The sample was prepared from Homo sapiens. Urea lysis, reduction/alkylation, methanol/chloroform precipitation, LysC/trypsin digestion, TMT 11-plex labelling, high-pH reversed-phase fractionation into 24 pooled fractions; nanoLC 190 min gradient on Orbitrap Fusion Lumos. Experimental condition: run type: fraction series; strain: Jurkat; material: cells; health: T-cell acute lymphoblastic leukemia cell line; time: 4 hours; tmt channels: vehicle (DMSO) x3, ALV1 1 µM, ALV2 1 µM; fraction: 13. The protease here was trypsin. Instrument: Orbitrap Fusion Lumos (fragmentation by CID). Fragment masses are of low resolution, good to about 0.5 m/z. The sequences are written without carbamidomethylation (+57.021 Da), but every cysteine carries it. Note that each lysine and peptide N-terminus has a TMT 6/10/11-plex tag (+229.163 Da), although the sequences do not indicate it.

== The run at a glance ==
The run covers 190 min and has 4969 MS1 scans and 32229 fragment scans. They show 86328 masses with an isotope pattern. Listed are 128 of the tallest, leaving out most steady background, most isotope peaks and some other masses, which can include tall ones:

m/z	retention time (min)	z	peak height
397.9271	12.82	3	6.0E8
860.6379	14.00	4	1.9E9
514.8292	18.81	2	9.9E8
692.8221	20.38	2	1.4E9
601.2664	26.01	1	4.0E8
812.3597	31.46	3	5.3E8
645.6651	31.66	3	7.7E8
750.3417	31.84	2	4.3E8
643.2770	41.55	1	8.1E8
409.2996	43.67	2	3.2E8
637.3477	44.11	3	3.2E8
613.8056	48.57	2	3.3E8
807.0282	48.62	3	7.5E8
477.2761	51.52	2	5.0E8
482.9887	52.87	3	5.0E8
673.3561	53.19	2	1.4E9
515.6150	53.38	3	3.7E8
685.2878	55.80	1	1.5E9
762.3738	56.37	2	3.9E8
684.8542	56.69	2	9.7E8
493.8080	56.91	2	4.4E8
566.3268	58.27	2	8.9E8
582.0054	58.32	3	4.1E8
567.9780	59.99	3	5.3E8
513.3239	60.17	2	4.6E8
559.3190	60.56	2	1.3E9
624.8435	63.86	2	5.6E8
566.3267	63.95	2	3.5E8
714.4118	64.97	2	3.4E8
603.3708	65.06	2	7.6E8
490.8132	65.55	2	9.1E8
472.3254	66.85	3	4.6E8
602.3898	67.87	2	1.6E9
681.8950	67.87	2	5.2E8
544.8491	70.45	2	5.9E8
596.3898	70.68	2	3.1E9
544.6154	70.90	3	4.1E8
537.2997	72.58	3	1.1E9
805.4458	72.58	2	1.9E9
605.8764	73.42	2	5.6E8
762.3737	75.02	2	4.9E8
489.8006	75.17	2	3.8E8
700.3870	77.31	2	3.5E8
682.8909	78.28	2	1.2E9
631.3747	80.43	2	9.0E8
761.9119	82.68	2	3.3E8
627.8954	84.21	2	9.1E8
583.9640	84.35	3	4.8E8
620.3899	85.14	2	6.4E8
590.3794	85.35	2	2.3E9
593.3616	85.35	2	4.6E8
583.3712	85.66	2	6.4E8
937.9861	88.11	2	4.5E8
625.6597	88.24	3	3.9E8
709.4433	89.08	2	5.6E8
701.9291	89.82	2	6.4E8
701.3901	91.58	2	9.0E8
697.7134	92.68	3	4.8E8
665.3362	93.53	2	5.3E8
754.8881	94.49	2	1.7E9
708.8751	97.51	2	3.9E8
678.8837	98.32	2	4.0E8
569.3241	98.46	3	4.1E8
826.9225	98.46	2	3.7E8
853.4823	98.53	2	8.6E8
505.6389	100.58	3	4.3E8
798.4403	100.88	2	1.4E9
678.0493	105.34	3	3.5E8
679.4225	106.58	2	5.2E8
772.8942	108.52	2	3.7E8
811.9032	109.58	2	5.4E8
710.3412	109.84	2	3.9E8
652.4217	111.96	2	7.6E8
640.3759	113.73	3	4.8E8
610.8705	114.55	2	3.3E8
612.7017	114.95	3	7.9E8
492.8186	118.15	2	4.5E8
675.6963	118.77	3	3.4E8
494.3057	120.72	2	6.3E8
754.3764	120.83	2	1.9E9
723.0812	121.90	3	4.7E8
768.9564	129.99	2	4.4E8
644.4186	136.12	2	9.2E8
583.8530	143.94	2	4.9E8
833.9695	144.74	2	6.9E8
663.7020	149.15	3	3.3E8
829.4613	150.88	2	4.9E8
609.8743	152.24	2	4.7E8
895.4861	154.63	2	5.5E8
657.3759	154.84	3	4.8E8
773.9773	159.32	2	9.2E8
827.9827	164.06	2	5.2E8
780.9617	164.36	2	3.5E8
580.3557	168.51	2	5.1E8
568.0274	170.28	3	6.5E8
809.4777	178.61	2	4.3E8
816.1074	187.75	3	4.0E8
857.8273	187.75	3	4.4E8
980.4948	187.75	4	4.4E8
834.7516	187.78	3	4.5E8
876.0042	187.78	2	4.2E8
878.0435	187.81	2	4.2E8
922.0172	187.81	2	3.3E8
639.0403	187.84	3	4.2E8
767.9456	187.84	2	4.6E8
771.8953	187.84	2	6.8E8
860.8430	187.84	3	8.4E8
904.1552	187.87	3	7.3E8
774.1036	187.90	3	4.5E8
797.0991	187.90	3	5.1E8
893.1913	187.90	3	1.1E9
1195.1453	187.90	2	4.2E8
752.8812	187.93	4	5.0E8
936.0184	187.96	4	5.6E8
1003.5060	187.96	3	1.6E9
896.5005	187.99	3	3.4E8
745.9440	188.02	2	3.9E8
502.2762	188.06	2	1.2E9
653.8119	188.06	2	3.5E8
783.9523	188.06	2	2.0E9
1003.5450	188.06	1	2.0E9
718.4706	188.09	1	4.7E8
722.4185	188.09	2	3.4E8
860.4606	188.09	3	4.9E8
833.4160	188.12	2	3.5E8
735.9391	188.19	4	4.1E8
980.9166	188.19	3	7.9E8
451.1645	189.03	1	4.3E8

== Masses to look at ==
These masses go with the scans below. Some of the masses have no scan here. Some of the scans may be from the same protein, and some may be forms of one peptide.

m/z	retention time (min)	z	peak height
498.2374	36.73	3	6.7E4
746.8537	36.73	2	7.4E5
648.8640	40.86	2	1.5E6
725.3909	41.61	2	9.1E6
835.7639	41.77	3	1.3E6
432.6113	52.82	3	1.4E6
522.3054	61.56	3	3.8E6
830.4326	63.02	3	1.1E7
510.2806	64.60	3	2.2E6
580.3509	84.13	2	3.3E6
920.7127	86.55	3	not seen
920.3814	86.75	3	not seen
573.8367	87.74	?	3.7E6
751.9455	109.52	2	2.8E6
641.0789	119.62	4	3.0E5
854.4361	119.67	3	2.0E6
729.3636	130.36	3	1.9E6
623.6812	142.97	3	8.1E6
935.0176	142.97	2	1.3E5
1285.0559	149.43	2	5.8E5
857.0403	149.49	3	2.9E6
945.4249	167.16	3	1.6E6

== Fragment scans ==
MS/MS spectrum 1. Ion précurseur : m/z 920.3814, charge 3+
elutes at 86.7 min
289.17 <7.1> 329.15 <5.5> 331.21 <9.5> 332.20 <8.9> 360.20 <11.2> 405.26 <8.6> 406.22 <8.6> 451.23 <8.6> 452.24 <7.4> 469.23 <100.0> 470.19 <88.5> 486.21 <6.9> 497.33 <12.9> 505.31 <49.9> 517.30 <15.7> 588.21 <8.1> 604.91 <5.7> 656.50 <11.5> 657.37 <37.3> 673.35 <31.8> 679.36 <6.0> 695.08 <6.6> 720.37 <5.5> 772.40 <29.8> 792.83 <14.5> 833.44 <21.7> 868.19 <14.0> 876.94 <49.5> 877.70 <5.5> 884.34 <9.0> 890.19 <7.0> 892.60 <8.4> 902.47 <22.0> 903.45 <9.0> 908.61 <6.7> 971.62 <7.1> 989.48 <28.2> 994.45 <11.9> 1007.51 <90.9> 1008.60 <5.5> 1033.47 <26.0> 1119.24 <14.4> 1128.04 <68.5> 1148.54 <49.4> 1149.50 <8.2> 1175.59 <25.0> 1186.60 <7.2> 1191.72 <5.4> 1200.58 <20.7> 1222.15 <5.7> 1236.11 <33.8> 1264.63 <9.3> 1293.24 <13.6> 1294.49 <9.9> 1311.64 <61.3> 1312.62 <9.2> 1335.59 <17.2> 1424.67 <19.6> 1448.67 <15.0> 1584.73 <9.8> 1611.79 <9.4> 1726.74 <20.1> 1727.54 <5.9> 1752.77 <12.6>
Plausible peptides:
- CDPACSSPACLYDNFDCHAGGR [0.99]
Source protein: Neurogenic locus notch homolog protein 3 (NOTCH3, Q9UM47)
Peak assignments: 289.17: y3 | 360.20: y4 | 497.33: y5 | 657.37: y6 | 329.15: y6++ | 772.40: y7 | 1033.47: y9 | 517.30: y9++ | 1148.54: y10 | 1311.64: y11 | 656.50: y11++ | 1424.67: y12 | 1584.73: y13 | 792.83: y13++ | 1752.77: y15 | 876.94: y15++ | 720.37: y19+++ | 1128.04: y20++ | 505.31: b2 | 673.35: b4 | 833.44: b5 | 1007.51: b7 | 1175.59: b9 | 1335.59: b10 | 1448.67: b11 | 1611.79: b12 | 1726.74: b13 | 994.45: b15++ | 1200.58: b18++ | 1236.11: b19++ | 1264.63: b20++ | 1293.24: b21++ | 1119.24: y20-H2O++ | 989.48: b7-H2O | 1191.72: b18-H2O++ | 902.47: b6-H2O or y8-NH3 | 1008.60: b7 13C | 1149.50: y10 13C | 1312.62: y11 13C | 1727.54: b13 13C

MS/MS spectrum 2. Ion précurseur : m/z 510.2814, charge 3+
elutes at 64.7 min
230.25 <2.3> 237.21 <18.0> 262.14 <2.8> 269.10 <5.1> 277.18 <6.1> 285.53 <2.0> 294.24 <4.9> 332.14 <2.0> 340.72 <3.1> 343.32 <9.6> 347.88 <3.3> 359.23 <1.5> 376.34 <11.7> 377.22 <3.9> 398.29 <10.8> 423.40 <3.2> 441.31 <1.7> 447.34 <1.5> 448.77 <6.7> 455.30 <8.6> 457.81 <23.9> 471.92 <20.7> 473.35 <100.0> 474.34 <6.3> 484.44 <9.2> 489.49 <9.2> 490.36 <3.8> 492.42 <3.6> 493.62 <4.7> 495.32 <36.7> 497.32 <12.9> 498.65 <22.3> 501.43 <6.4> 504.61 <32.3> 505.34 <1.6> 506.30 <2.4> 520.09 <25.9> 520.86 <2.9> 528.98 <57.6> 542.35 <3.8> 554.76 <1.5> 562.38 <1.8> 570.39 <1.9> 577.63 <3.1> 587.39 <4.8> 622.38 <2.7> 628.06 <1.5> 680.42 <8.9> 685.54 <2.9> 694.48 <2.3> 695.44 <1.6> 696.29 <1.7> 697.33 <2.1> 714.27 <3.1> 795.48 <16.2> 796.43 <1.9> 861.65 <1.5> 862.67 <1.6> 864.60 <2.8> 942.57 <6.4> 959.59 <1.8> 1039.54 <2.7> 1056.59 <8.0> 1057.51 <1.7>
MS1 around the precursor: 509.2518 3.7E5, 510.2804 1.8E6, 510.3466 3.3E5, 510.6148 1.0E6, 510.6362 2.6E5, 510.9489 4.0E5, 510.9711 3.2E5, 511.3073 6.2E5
Plausible peptides:
- EIDRTDPLQGR [0.75]
- none of these [0.25]
Source protein: Rap guanine nucleotide exchange factor 6 (RAPGEF6, Q8TEU7), if the peptide is right
Peak assignments: 473.35: y4 | 570.39: y5 | 685.54: y6 | 343.32: y6++ | 942.57: y8 | 587.39: b3 | 959.59: b6 | 1056.59: b7 | 528.98: b7++ | 455.30: y4-H2O | 504.61: p-H2O+++ | 474.34: y4 13C

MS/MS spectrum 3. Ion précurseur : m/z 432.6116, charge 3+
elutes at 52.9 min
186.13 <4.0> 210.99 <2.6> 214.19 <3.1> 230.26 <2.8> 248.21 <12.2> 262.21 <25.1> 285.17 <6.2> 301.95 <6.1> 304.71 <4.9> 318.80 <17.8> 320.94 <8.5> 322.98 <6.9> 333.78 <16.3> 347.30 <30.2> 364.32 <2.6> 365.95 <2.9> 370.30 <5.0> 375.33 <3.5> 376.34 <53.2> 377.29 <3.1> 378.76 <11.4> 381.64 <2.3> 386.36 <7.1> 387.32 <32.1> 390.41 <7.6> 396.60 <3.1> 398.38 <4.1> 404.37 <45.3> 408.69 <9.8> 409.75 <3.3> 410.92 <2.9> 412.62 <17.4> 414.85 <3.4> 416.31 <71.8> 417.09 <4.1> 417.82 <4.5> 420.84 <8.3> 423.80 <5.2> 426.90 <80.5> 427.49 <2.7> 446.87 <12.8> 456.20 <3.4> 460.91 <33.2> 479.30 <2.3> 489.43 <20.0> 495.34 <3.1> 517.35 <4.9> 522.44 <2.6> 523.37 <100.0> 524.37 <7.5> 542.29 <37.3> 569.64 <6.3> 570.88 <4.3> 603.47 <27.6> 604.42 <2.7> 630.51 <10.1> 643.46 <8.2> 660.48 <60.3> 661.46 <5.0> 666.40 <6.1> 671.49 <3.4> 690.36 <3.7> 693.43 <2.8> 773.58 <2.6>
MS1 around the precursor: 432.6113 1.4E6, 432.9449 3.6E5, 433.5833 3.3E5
Plausible peptides:
- VGHIGNLK [0.99]
Source protein: Intermembrane lipid transfer protein VPS13A (VPS13A, Q96RL7)
Peak assignments: 376.34: y1 | 489.43: y2 | 603.47: y3 | 660.48: y4 | 773.58: y5 | 387.32: y5++ | 386.36: b2 | 523.37: b3 | 262.21: b3++ | 318.80: b4++ | 693.43: b5 | 347.30: b5++ | 404.37: b6++ | 460.91: b7++ | 643.46: y4-NH3 | 495.34: a3 | 426.90: p-H2O+++ | 377.29: y1 13C | 524.37: b3 13C | 604.42: y3 13C | 661.46: y4 13C

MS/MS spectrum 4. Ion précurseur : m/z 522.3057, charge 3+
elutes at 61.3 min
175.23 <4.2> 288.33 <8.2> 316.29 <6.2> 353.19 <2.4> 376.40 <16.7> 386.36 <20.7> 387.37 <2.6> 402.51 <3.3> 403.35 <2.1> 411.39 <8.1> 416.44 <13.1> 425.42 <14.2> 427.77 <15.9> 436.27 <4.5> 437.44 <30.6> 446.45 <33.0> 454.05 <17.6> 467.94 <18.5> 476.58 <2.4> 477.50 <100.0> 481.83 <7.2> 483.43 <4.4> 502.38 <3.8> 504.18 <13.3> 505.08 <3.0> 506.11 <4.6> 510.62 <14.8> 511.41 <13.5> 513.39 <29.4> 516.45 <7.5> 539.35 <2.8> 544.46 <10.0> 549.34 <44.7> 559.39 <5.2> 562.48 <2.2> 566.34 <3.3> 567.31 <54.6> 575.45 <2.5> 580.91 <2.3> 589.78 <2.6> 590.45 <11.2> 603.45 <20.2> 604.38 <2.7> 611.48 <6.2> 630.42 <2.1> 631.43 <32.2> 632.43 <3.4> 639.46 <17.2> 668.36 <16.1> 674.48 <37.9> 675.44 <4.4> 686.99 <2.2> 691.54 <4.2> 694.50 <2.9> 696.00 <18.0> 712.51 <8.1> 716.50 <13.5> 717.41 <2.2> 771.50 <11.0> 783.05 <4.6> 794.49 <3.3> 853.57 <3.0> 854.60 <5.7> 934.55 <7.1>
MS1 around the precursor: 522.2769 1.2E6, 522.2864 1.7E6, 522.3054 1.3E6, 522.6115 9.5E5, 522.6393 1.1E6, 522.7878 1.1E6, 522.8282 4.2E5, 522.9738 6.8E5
Plausible peptides:
- GPVQTHISEVIR [0.99]
Source protein: Serine/threonine-protein phosphatase 6 regulatory subunit 2 (PPP6R2, O75170)
Peak assignments: 175.23: y1 | 288.33: y2 | 603.45: y5 | 716.50: y6 | 853.57: y7 | 477.50: y8++ | 483.43: b3 | 611.48: b4 | 712.51: b5 | 425.42: b6++ | 481.83: b7++ | 589.78: b9++ | 639.46: b10++ | 696.00: b11++ | 694.50: b5-H2O | 416.44: b6-H2O++ | 604.38: y5 13C | 717.41: y6 13C

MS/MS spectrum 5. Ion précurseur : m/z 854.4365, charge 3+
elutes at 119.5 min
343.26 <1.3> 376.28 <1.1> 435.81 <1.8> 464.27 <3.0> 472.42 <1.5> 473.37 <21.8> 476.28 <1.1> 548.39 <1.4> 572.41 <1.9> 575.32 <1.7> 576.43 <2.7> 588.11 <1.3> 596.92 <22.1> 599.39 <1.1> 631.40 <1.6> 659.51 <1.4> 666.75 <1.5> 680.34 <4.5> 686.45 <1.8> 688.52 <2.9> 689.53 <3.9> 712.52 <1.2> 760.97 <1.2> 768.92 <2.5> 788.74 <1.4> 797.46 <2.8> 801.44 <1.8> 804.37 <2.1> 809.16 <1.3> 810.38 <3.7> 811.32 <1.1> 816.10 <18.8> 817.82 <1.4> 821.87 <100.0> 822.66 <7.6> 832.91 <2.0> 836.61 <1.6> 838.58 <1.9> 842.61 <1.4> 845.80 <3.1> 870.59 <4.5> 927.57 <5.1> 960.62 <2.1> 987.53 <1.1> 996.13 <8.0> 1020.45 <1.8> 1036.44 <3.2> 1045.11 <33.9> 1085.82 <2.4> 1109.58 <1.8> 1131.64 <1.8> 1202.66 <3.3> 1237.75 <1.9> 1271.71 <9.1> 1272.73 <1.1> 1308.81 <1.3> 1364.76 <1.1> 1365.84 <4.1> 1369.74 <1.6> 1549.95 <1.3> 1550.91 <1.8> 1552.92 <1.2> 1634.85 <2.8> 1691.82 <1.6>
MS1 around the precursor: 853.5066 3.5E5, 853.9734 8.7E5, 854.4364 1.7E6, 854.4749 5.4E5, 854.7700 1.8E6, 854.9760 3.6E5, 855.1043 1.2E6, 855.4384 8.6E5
Plausible peptides:
- NLFNNQGNAS(+79.97)PPAGPSNVPK [0.99]
Source protein: FYN-binding protein 1 (FYB1, O15117)
Peak assignments: 473.37: y2 | 870.59: y6 | 927.57: y7 | 464.27: y7++ | 596.92: y10++ | 680.34: y11++ | 960.62: b6 | 1202.66: b9 | 1634.85: b13 | 1691.82: b14 | 1045.11: b18++ | 1271.71: b10-H3PO4 | 768.92: b13-H3PO4++ | 797.46: b14-H3PO4++ | 576.43: a3 | 821.87: p-H3PO4+++ | 1272.73: b10-H3PO4 13C

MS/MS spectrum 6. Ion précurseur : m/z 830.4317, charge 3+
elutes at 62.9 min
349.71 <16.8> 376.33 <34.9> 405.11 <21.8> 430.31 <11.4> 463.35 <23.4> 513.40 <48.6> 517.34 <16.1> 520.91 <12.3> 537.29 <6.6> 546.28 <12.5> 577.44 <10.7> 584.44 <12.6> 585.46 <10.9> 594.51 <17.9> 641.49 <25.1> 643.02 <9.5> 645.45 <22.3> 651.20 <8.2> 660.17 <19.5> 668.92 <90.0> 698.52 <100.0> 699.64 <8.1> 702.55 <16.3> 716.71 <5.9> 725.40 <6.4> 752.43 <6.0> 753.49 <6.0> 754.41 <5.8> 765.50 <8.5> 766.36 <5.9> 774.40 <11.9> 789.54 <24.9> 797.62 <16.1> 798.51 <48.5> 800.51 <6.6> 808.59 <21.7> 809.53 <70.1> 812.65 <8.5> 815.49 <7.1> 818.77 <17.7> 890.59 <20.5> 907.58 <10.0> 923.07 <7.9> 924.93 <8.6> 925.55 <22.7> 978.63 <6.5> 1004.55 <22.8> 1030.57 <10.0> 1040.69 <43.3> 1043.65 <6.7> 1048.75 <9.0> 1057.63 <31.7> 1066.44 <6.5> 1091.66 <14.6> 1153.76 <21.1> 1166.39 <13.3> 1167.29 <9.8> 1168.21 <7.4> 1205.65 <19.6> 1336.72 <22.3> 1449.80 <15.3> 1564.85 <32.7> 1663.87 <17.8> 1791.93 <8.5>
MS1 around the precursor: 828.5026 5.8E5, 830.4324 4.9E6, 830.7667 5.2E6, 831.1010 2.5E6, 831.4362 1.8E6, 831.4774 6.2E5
Plausible peptides:
- SLSQGSTNSNMLDVQGGAHK [0.99]
Source protein: Rap guanine nucleotide exchange factor 6 (RAPGEF6, Q8TEU7)
Peak assignments: 376.33: y1 | 513.40: y2 | 584.44: y3 | 641.49: y4 | 698.52: y5 | 349.71: y5++ | 925.55: y7 | 463.35: y7++ | 1040.69: y8 | 520.91: y8++ | 1153.76: y9 | 577.44: y9++ | 643.02: y10++ | 800.51: y13++ | 923.07: y16++ | 1030.57: y18++ | 430.31: b2 | 517.34: b3 | 645.45: b4 | 702.55: b5 | 789.54: b6 | 890.59: b7 | 1004.55: b8 | 1091.66: b9 | 1205.65: b10 | 1336.72: b11 | 668.92: b11++ | 1449.80: b12 | 1564.85: b13 | 1663.87: b14 | 1791.93: b15 | 924.93: b16++ | 1057.63: b19++ | 808.59: y6-H2O | 809.53: y6-NH3 | 907.58: y7-H2O | 594.51: b10-H2O++ | 660.17: b11-H2O++ | 716.71: b12-H2O++ | 1048.75: b19-H2O++ | 699.64: y5 13C

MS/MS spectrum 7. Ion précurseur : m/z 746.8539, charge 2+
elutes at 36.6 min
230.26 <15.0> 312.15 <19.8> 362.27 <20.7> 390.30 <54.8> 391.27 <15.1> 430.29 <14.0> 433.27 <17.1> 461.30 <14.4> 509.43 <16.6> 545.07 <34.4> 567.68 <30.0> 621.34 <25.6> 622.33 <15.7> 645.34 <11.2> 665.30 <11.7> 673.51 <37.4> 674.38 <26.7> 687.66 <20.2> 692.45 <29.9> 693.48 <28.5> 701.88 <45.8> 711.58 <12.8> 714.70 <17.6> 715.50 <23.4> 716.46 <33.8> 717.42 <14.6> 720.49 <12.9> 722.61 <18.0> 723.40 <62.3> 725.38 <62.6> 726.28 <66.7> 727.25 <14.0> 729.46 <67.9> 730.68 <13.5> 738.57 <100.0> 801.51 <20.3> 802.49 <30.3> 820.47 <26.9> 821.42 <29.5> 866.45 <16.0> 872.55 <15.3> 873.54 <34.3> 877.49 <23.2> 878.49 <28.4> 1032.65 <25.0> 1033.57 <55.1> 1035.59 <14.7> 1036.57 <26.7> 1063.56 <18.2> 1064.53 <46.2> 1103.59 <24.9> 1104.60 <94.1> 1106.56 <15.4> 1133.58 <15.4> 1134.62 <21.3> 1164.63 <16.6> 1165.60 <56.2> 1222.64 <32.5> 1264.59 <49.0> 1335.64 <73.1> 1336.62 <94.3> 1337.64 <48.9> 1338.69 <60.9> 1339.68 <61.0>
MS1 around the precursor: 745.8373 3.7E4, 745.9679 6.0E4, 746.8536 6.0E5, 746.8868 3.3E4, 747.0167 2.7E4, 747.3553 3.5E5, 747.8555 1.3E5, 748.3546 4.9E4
Plausible peptides:
- CACAQGWTGPR [0.99]
Source protein: Neurogenic locus notch homolog protein 3 (NOTCH3, Q9UM47)
Peak assignments: 430.29: y4 | 673.51: y6 | 801.51: y7 | 872.55: y8 | 1032.65: y9 | 1103.59: y10 | 390.30: b1 | 461.30: b2 | 621.34: b3 | 692.45: b4 | 820.47: b5 | 877.49: b6 | 1063.56: b7 | 1164.63: b8 | 802.49: b5-H2O | 362.27: a1 | 433.27: a2 | 1035.59: a7 | 391.27: b1 13C

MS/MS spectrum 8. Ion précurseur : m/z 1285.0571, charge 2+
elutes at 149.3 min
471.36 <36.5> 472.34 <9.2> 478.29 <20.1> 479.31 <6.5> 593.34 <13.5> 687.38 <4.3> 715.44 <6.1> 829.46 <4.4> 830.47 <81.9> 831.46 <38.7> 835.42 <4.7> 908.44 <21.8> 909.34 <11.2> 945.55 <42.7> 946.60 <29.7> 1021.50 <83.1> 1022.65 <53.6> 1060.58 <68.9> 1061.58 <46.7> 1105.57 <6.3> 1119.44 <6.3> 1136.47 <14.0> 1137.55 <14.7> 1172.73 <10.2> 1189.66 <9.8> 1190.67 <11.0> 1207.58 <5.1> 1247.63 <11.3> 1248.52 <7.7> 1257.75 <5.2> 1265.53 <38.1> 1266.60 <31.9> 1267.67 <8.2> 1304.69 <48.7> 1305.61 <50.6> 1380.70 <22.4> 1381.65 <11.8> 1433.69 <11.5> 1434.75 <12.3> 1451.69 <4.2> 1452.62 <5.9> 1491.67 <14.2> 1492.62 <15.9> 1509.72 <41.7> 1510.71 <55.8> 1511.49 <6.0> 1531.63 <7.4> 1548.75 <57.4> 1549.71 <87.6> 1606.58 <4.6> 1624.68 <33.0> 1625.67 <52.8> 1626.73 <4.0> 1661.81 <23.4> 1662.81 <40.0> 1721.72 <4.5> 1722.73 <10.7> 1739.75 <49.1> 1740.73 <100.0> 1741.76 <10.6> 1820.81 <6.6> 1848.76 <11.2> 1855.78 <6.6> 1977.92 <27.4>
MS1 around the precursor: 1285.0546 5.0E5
Plausible peptides:
- IQPFDDDEDEDIWEDSDTR [0.99]
Source protein: Serine/threonine-protein phosphatase 6 regulatory subunit 2 (PPP6R2, O75170)
Peak assignments: 478.29: y4 | 593.34: y5 | 908.44: y7 | 1021.50: y8 | 1136.47: y9 | 1265.53: y10 | 1380.70: y11 | 1509.72: y12 | 1624.68: y13 | 1739.75: y14 | 471.36: b2 | 715.44: b4 | 830.47: b5 | 945.55: b6 | 1060.58: b7 | 1189.66: b8 | 1304.69: b9 | 1433.69: b10 | 1548.75: b11 | 1661.81: b12 | 1119.44: y9-NH3 | 1247.63: y10-H2O | 1491.67: y12-H2O | 1492.62: y12-NH3 | 1606.58: y13-H2O | 1721.72: y14-H2O | 1722.73: y14-NH3 | 1172.73: b8-NH3 | 1531.63: b11-NH3 | 687.38: a4 | 472.34: b2 13C | 479.31: y4 13C | 831.46: b5 13C | 909.34: y7 13C | 946.60: b6 13C | 1022.65: y8 13C | 1061.58: b7 13C | 1266.60: y10 13C | 1381.65: y11 13C | 1434.75: b10 13C

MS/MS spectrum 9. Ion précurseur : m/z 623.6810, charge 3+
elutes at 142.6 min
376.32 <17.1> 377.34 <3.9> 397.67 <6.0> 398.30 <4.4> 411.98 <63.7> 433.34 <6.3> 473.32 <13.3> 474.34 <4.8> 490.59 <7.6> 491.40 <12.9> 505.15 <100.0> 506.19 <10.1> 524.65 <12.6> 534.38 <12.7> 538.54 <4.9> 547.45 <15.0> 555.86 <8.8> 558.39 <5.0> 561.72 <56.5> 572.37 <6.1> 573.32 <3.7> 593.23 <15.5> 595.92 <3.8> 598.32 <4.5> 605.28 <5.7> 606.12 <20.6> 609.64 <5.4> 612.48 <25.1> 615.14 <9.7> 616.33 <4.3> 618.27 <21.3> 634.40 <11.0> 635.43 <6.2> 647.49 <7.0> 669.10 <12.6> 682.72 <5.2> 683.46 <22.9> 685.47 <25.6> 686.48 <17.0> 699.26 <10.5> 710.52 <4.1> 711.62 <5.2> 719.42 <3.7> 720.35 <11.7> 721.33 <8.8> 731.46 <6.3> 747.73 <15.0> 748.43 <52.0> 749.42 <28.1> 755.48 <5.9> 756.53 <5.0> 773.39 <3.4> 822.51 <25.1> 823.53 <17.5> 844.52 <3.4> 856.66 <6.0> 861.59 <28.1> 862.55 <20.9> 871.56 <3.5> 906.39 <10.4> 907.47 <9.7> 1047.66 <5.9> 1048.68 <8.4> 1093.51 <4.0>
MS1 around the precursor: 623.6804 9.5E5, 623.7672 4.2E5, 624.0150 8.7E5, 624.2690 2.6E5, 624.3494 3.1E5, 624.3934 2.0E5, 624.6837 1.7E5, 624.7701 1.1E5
Plausible peptides:
- QDVLHWLNEEK [0.99]
Source protein: Serine/threonine-protein phosphatase 6 regulatory subunit 2 (PPP6R2, O75170)
Peak assignments: 376.32: y1 | 634.40: y3 | 748.43: y4 | 861.59: y5 | 1047.66: y6 | 524.65: y6++ | 593.23: y7++ | 699.26: y9++ | 473.32: b2 | 572.37: b3 | 685.47: b4 | 822.51: b5 | 411.98: b5++ | 505.15: b6++ | 561.72: b7++ | 731.46: y4-NH3 | 844.52: y5-NH3 | 747.73: b10++ or y10-H2O++ | 377.34: y1 13C | 474.34: b2 13C | 749.42: y4 13C

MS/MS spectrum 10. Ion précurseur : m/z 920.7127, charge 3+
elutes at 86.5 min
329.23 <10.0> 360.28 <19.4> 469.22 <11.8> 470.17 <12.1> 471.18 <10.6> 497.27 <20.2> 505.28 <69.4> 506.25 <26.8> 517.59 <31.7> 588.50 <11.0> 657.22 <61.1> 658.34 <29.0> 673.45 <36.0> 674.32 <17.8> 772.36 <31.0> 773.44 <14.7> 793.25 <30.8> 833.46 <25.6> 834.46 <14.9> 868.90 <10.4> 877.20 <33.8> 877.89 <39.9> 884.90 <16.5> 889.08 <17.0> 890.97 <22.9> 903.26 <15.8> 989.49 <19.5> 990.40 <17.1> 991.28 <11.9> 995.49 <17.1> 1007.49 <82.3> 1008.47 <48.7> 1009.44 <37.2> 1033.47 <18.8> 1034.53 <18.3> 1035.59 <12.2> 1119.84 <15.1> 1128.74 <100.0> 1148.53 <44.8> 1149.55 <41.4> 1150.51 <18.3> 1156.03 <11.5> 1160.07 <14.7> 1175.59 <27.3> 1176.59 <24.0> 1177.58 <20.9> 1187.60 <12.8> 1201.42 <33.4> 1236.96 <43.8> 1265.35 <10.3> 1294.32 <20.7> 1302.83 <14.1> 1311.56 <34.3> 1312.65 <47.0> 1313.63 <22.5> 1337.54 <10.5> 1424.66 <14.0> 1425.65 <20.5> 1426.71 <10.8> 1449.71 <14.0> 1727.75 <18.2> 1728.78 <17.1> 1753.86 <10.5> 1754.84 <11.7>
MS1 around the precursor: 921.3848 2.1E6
Plausible peptides:
- CDPACSSPACLYDN(+0.98)FDCHAGGR [0.25]
- none of these [0.75]
Source protein: Neurogenic locus notch homolog protein 3 (NOTCH3, Q9UM47), if the peptide is right
Peak assignments: 360.28: y4 | 497.27: y5 | 329.23: y6++ | 772.36: y7 | 1034.53: y9 | 1149.55: y10 | 1312.65: y11 | 1425.65: y12 | 793.25: y13++ | 1753.86: y15 | 877.20: y15++ | 1128.74: y20++ | 505.28: b2 | 673.45: b4 | 833.46: b5 | 1007.49: b7 | 1175.59: b9 | 588.50: b9++ | 1201.42: b18++ | 1236.96: b19++ | 1265.35: b20++ | 989.49: b7-H2O | 657.22: y6 or y11++ | 506.25: b2 13C | 674.32: b4 13C | 773.44: y7 13C | 834.46: b5 13C | 1008.47: b7 13C | 1035.59: y9 13C | 1150.51: y10 13C | 1176.59: b9 13C | 1313.63: y11 13C | 1426.71: y12 13C | 1754.84: y15 13C

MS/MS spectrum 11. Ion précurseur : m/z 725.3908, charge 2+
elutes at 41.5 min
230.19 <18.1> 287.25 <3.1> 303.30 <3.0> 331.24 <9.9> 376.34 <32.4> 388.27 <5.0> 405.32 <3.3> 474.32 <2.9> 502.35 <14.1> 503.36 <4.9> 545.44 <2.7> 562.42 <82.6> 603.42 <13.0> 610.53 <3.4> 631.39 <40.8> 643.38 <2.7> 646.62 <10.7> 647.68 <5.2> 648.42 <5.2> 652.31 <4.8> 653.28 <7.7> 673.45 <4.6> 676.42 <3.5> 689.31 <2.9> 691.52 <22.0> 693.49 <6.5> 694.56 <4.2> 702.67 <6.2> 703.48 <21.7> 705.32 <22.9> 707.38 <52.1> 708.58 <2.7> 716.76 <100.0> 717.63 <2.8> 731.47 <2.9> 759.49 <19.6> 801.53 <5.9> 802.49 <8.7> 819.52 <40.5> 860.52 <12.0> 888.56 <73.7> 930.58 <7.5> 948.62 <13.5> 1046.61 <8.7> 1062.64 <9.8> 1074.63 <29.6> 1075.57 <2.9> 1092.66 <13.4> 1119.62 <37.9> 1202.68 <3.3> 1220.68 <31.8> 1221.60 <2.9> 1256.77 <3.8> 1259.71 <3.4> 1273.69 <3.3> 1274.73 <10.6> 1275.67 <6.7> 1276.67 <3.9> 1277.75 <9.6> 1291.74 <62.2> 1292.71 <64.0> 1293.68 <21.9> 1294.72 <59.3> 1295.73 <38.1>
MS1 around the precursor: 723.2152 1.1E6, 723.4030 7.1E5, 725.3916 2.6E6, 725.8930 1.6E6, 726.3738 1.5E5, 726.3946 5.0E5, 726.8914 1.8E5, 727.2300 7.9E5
Plausible peptides:
- TGNEQEWK [0.99]
Source protein: CD48 antigen (CD48, P09326)
Peak assignments: 376.34: y1 | 562.42: y2 | 691.52: y3 | 819.52: y4 | 948.62: y5 | 1062.64: y6 | 1119.62: y7 | 331.24: b1 | 388.27: b2 | 502.35: b3 | 631.39: b4 | 759.49: b5 | 888.56: b6 | 1074.63: b7 | 545.44: y2-NH3 | 673.45: y3-H2O | 801.53: y4-H2O | 802.49: y4-NH3 | 930.58: y5-H2O | 303.30: a1 | 474.32: a3 | 603.42: a4 | 731.47: a5 | 860.52: a6 | 1046.61: a7 | 716.76: p-H2O++ | 503.36: b3 13C | 1075.57: b7 13C

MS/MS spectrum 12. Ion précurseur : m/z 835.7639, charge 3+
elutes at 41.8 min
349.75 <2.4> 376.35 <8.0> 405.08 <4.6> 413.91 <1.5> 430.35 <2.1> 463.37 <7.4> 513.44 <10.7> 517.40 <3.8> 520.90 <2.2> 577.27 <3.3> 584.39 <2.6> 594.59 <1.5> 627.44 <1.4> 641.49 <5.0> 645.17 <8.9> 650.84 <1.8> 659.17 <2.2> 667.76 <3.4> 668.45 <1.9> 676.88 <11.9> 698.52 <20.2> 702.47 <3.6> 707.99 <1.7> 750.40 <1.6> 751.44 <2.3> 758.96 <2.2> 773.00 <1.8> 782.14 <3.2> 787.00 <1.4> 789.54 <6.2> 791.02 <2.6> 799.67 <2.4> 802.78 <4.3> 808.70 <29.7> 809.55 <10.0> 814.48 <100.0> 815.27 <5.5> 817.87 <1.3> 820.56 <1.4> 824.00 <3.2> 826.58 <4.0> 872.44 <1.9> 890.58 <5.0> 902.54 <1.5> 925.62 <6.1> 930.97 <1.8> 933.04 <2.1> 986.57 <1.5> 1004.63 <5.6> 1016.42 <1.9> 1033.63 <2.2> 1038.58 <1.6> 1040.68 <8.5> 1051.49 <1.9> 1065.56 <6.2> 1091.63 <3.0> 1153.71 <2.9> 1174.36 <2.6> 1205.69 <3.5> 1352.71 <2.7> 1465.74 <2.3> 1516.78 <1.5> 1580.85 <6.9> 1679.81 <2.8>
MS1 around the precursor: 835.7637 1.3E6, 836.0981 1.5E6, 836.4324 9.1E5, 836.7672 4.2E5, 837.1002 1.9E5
Relative to scan 6, the neutral mass is about 16.00 Da heavier. Recurring here: scan 6's y4, y5, y5++, y7, y7++, y8, y8++ and y9. Shifted by that mass, divided by the ion's charge: scan 6's b11 to 1352.71, b11++ to 676.88, b12 to 1465.74, b13 to 1580.85, b14 to 1679.81.
Plausible peptides:
- SLSQGSTNSNM(+15.99)LDVQGGAHK [0.99]
Source protein: Rap guanine nucleotide exchange factor 6 (RAPGEF6, Q8TEU7)
Peak assignments: 376.35: y1 | 513.44: y2 | 584.39: y3 | 641.49: y4 | 698.52: y5 | 349.75: y5++ | 826.58: y6 | 925.62: y7 | 463.37: y7++ | 1040.68: y8 | 520.90: y8++ | 1153.71: y9 | 751.44: y12++ | 808.70: y13++ | 430.35: b2 | 517.40: b3 | 702.47: b5 | 789.54: b6 | 890.58: b7 | 1004.63: b8 | 1091.63: b9 | 1205.69: b10 | 1352.71: b11 | 676.88: b11++ | 1465.74: b12 | 1580.85: b13 | 791.02: b13++ | 1679.81: b14 | 933.04: b16++ | 1065.56: b19++ | 799.67: y13-H2O++ | 782.14: b13-H2O++

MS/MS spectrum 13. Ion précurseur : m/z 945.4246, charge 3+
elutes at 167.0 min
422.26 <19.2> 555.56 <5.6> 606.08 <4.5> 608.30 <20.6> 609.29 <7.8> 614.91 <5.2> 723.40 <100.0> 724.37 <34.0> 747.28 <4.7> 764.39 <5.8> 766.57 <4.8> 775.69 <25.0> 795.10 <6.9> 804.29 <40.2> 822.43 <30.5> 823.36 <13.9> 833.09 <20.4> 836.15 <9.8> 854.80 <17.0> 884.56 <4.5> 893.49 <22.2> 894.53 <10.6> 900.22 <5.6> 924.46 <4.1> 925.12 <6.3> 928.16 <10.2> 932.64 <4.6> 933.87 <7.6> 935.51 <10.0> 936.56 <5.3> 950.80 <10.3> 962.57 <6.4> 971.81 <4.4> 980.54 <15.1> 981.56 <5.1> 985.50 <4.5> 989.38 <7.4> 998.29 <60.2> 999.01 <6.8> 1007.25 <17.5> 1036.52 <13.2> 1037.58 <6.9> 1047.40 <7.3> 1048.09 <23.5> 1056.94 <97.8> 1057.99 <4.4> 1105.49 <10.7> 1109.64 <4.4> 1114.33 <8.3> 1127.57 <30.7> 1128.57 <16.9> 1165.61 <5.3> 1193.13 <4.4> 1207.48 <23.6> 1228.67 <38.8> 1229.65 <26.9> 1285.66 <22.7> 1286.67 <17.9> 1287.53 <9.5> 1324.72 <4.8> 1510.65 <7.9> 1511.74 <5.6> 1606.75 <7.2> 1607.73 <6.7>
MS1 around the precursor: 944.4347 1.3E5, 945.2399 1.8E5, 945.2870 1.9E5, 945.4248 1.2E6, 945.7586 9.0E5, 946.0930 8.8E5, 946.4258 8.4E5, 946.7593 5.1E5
Plausible peptides:
- CTCLESFTGPQCQTLVDWCSR [0.99]
Source protein: Neurogenic locus notch homolog protein 3 (NOTCH3, Q9UM47)
Peak assignments: 422.26: y3 | 608.30: y4 | 723.40: y5 | 822.43: y6 | 935.51: y7 | 1036.52: y8 | 1324.72: y10 | 775.69: y12++ | 1606.75: y13 | 804.29: y13++ | 854.80: y14++ | 928.16: y15++ | 764.39: b4 | 893.49: b5 | 980.54: b6 | 1127.57: b7 | 1228.67: b8 | 1285.66: b9 | 1510.65: b11 | 836.15: b12++ | 950.80: b14++ | 1007.25: b15++ | 1056.94: b16++ | 1114.33: b17++ | 1207.48: b18++ | 766.57: y12-H2O++ | 795.10: y13-H2O++ | 1109.64: b7-H2O | 998.29: b15-H2O++ | 609.29: y4 13C | 724.37: y5 13C | 823.36: y6 13C | 894.53: b5 13C | 936.56: y7 13C | 981.56: b6 13C | 1037.58: y8 13C | 1128.57: b7 13C | 1229.65: b8 13C | 1286.67: b9 13C | 1511.74: b11 13C | 1607.73: y13 13C

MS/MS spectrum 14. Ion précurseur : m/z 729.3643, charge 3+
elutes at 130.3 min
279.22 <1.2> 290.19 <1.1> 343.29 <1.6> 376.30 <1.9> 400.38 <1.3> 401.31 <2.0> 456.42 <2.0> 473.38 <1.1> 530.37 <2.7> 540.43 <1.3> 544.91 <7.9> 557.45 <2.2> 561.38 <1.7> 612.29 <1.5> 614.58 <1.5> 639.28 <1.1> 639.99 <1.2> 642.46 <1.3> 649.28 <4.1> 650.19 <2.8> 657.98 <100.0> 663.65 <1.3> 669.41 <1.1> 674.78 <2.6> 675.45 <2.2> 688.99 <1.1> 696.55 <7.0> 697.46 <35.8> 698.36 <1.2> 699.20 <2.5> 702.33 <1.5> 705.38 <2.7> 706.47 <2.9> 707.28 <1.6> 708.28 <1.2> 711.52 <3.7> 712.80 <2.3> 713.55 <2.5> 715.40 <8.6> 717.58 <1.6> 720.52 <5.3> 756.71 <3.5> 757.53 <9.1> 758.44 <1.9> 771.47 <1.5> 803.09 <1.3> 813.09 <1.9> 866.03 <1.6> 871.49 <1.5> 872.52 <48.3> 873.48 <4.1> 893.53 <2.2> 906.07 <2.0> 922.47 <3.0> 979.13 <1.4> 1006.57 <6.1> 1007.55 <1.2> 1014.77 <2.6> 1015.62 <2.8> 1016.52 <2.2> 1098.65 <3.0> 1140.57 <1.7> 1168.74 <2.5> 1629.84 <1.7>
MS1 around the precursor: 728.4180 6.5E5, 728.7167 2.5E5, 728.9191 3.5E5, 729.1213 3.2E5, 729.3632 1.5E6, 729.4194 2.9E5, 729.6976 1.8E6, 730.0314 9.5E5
Plausible peptides:
- LLWDDPECEIERPER [0.99]
Source protein: Polyamine deacetylase HDAC10 (HDAC10, Q969S8)
Peak assignments: 557.45: y4 | 544.91: y8++ | 657.98: y10++ | 715.40: y11++ | 922.47: y14++ | 456.42: b2 | 757.53: b4 | 872.52: b5 | 1098.65: b7 | 1629.84: b11 | 893.53: b12++ | 1006.57: b14++ | 706.47: y11-H2O++ | 758.44: b4 13C | 873.48: b5 13C

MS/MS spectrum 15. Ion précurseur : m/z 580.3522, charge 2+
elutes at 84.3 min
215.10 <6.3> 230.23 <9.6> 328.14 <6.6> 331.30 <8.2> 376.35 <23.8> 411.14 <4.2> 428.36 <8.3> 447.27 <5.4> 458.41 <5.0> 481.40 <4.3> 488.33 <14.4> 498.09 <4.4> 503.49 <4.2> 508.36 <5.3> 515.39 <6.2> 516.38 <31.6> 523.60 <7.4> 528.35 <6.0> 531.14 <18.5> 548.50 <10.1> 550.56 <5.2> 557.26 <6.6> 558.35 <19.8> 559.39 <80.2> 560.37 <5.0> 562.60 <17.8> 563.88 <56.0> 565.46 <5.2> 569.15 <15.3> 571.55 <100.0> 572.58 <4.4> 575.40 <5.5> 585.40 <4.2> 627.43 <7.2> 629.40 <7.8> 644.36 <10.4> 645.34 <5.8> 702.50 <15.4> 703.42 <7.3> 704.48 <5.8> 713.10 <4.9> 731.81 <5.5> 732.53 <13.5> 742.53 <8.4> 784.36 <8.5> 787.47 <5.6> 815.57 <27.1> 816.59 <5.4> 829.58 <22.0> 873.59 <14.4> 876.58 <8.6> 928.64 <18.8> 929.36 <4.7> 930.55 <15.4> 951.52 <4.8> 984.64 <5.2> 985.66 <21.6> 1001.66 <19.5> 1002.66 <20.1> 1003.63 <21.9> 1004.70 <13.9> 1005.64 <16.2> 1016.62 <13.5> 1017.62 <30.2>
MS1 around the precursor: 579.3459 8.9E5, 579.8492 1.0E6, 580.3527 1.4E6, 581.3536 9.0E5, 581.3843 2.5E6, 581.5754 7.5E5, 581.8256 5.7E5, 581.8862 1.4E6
Plausible peptides:
- TSINGLLGR [0.99]
Source protein: Protein-L-histidine N-pros-methyltransferase (METTL9, Q9H1A3)
Peak assignments: 458.41: y4 | 515.39: y5 | 629.40: y6 | 742.53: y7 | 829.58: y8 | 331.30: b1 | 702.50: b5 | 815.57: b6 | 928.64: b7 | 985.66: b8 | 215.10: y2-NH3 | 627.43: b4-H2O | 503.49: a3 | 571.55: p-H2O++ | 703.42: b5 13C | 816.59: b6 13C

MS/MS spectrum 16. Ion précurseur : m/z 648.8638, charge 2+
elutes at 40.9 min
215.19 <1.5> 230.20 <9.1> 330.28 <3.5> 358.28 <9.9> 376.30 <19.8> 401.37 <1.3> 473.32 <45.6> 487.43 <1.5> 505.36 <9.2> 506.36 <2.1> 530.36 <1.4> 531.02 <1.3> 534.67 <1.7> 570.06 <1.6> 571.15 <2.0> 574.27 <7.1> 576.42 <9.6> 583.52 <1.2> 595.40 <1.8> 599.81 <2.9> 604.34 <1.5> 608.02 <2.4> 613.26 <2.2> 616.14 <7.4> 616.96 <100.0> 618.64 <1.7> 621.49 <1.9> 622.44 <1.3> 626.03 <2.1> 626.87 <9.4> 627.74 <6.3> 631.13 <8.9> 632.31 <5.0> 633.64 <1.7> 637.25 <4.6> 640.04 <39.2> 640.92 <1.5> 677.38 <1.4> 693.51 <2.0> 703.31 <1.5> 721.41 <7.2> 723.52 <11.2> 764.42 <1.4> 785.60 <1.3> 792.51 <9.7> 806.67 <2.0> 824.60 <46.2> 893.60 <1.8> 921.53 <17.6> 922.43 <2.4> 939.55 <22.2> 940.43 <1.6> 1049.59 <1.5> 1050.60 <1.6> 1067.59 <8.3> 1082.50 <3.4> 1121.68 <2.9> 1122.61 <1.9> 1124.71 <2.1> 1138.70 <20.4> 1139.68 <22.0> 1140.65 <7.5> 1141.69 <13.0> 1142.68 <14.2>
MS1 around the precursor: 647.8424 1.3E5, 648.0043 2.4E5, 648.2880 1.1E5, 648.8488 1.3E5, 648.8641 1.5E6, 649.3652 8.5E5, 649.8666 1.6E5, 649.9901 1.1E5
Plausible peptides:
- QDTFAEK [0.99]
Source protein: Intermembrane lipid transfer protein VPS13A (VPS13A, Q96RL7)
Peak assignments: 376.30: y1 | 505.36: y2 | 576.42: y3 | 723.52: y4 | 824.60: y5 | 939.55: y6 | 358.28: b1 | 473.32: b2 | 574.27: b3 | 721.41: b4 | 792.51: b5 | 921.53: b6 | 330.28: a1 | 640.04: p-H2O++ | 506.36: y2 13C | 940.43: y6 13C

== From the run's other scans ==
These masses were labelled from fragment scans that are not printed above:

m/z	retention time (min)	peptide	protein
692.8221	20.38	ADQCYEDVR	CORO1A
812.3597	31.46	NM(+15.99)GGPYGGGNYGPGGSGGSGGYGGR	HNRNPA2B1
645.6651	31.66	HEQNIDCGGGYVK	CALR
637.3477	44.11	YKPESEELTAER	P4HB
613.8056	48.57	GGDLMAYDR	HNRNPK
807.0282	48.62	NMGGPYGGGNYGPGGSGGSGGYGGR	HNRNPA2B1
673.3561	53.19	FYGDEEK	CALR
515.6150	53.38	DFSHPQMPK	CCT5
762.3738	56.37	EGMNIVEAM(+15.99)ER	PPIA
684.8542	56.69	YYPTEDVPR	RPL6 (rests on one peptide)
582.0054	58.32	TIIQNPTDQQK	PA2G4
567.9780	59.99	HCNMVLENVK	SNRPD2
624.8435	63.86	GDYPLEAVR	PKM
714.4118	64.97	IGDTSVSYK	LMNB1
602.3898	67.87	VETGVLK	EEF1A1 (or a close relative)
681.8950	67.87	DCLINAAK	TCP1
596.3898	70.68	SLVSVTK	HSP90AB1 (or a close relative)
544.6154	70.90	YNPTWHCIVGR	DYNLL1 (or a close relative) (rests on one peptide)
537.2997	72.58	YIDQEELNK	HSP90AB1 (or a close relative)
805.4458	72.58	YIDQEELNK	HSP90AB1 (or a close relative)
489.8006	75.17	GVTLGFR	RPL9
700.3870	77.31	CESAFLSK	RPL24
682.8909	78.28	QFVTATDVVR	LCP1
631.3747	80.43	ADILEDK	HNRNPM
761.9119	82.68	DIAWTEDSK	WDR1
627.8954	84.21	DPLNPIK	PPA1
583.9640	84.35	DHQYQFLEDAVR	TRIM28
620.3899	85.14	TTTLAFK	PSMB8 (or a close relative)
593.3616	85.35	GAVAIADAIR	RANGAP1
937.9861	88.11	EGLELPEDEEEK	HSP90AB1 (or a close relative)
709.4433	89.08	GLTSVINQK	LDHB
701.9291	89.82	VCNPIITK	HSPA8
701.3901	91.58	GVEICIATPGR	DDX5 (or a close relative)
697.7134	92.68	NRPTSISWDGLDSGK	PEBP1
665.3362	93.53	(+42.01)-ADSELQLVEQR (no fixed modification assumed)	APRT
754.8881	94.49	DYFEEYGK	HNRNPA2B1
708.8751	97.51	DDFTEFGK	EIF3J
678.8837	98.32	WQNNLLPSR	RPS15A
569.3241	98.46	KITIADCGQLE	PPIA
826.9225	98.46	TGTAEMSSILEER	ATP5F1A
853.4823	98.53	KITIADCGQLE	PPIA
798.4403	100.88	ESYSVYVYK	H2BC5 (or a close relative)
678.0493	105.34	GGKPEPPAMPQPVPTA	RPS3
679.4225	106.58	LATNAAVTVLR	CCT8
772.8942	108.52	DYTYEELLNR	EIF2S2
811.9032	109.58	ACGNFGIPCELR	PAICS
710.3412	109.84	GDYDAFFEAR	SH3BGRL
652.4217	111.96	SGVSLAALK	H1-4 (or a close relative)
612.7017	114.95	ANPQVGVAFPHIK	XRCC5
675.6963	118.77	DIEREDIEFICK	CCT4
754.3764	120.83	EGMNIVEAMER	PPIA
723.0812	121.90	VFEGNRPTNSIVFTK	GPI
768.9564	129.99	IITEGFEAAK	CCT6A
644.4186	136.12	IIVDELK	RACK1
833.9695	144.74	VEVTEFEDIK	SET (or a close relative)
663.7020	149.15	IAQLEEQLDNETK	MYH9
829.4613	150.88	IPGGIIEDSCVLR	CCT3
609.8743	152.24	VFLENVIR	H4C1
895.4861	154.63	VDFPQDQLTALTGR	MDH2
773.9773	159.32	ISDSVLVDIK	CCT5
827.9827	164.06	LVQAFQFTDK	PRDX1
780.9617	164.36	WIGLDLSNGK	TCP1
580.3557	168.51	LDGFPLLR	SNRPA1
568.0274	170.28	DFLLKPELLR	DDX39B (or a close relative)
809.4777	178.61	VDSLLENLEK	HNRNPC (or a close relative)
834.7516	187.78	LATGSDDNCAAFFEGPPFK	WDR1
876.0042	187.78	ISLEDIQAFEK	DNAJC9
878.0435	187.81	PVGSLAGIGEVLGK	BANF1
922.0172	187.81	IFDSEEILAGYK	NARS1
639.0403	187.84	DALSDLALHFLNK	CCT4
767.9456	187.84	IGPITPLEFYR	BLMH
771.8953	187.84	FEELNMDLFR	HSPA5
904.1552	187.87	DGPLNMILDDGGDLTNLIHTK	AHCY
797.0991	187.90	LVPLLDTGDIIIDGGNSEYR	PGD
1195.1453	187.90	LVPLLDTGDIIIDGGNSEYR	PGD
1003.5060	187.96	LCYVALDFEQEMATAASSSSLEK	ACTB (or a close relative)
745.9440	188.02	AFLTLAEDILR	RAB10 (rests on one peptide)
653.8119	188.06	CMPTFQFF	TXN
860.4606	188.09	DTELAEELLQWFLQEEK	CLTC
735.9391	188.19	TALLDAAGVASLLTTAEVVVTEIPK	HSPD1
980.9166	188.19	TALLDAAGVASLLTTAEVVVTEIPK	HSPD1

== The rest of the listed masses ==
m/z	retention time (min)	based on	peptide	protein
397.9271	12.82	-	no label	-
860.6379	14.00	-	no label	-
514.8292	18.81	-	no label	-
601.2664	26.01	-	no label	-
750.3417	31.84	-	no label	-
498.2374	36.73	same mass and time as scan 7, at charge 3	CACAQGWTGPR	NOTCH3
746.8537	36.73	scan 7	CACAQGWTGPR	NOTCH3
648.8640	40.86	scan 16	QDTFAEK	VPS13A
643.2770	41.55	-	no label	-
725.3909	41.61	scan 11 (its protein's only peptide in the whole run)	TGNEQEWK	CD48 (rests on one peptide)
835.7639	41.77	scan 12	SLSQGSTNSNM(+15.99)LDVQGGAHK	RAPGEF6
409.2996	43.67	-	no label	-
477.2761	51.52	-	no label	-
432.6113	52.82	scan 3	VGHIGNLK	VPS13A
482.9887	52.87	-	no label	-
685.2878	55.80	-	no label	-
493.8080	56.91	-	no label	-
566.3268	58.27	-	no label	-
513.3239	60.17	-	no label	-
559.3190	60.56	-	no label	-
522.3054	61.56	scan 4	GPVQTHISEVIR	PPP6R2
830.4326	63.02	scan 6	SLSQGSTNSNMLDVQGGAHK	RAPGEF6
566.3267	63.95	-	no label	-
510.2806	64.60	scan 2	EIDRTDPLQGR (uncertain)	RAPGEF6, if the peptide is right
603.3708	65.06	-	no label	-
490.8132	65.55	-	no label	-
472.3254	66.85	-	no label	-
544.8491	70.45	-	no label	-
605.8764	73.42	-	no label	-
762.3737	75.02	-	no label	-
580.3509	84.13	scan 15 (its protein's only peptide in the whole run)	TSINGLLGR	METTL9 (rests on one peptide)
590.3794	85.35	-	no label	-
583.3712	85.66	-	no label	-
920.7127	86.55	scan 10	CDPACSSPACLYDN(+0.98)FDCHAGGR (only a guess)	NOTCH3, if the peptide is right
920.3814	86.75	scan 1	CDPACSSPACLYDNFDCHAGGR	NOTCH3
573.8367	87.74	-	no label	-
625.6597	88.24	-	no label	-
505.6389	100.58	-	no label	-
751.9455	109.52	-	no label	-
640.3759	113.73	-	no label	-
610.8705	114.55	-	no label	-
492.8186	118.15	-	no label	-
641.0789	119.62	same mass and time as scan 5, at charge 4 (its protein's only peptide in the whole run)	NLFNNQGNAS(+79.97)PPAGPSNVPK	FYB1 (rests on one peptide)
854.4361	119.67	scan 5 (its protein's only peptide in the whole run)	NLFNNQGNAS(+79.97)PPAGPSNVPK	FYB1 (rests on one peptide)
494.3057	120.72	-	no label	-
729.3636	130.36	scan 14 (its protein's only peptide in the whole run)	LLWDDPECEIERPER	HDAC10 (rests on one peptide)
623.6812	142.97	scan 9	QDVLHWLNEEK	PPP6R2
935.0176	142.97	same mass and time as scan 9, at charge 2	QDVLHWLNEEK	PPP6R2
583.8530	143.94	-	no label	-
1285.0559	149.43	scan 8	IQPFDDDEDEDIWEDSDTR	PPP6R2
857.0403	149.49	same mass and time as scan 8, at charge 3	IQPFDDDEDEDIWEDSDTR	PPP6R2
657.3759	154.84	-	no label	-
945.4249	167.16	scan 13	CTCLESFTGPQCQTLVDWCSR	NOTCH3
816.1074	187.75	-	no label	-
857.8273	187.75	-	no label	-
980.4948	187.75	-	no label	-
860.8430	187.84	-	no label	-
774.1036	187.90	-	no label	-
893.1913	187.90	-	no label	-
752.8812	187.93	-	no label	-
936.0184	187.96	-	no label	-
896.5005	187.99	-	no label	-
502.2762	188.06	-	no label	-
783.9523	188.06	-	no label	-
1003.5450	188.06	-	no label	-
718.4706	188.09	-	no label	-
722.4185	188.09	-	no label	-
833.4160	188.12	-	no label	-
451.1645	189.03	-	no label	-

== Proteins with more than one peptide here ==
- Scans 1, 7 and 13: 3 peptides of Neurogenic locus notch homolog protein 3 (NOTCH3, Q9UM47). These scans cover residues 986-1006, 1361-1371 and 1442-1463 of its 2321 residues. Scan 10 may belong here too.
- Scans 3 and 16: 2 peptides of Intermembrane lipid transfer protein VPS13A (VPS13A, Q96RL7). These scans cover residues 59-66 and 136-142 of its 3174 residues.
- Scans 4, 8 and 9: 3 peptides of Serine/threonine-protein phosphatase 6 regulatory subunit 2 (PPP6R2, O75170). These scans cover residues 180-190, 494-505 and 627-645 of its 966 residues.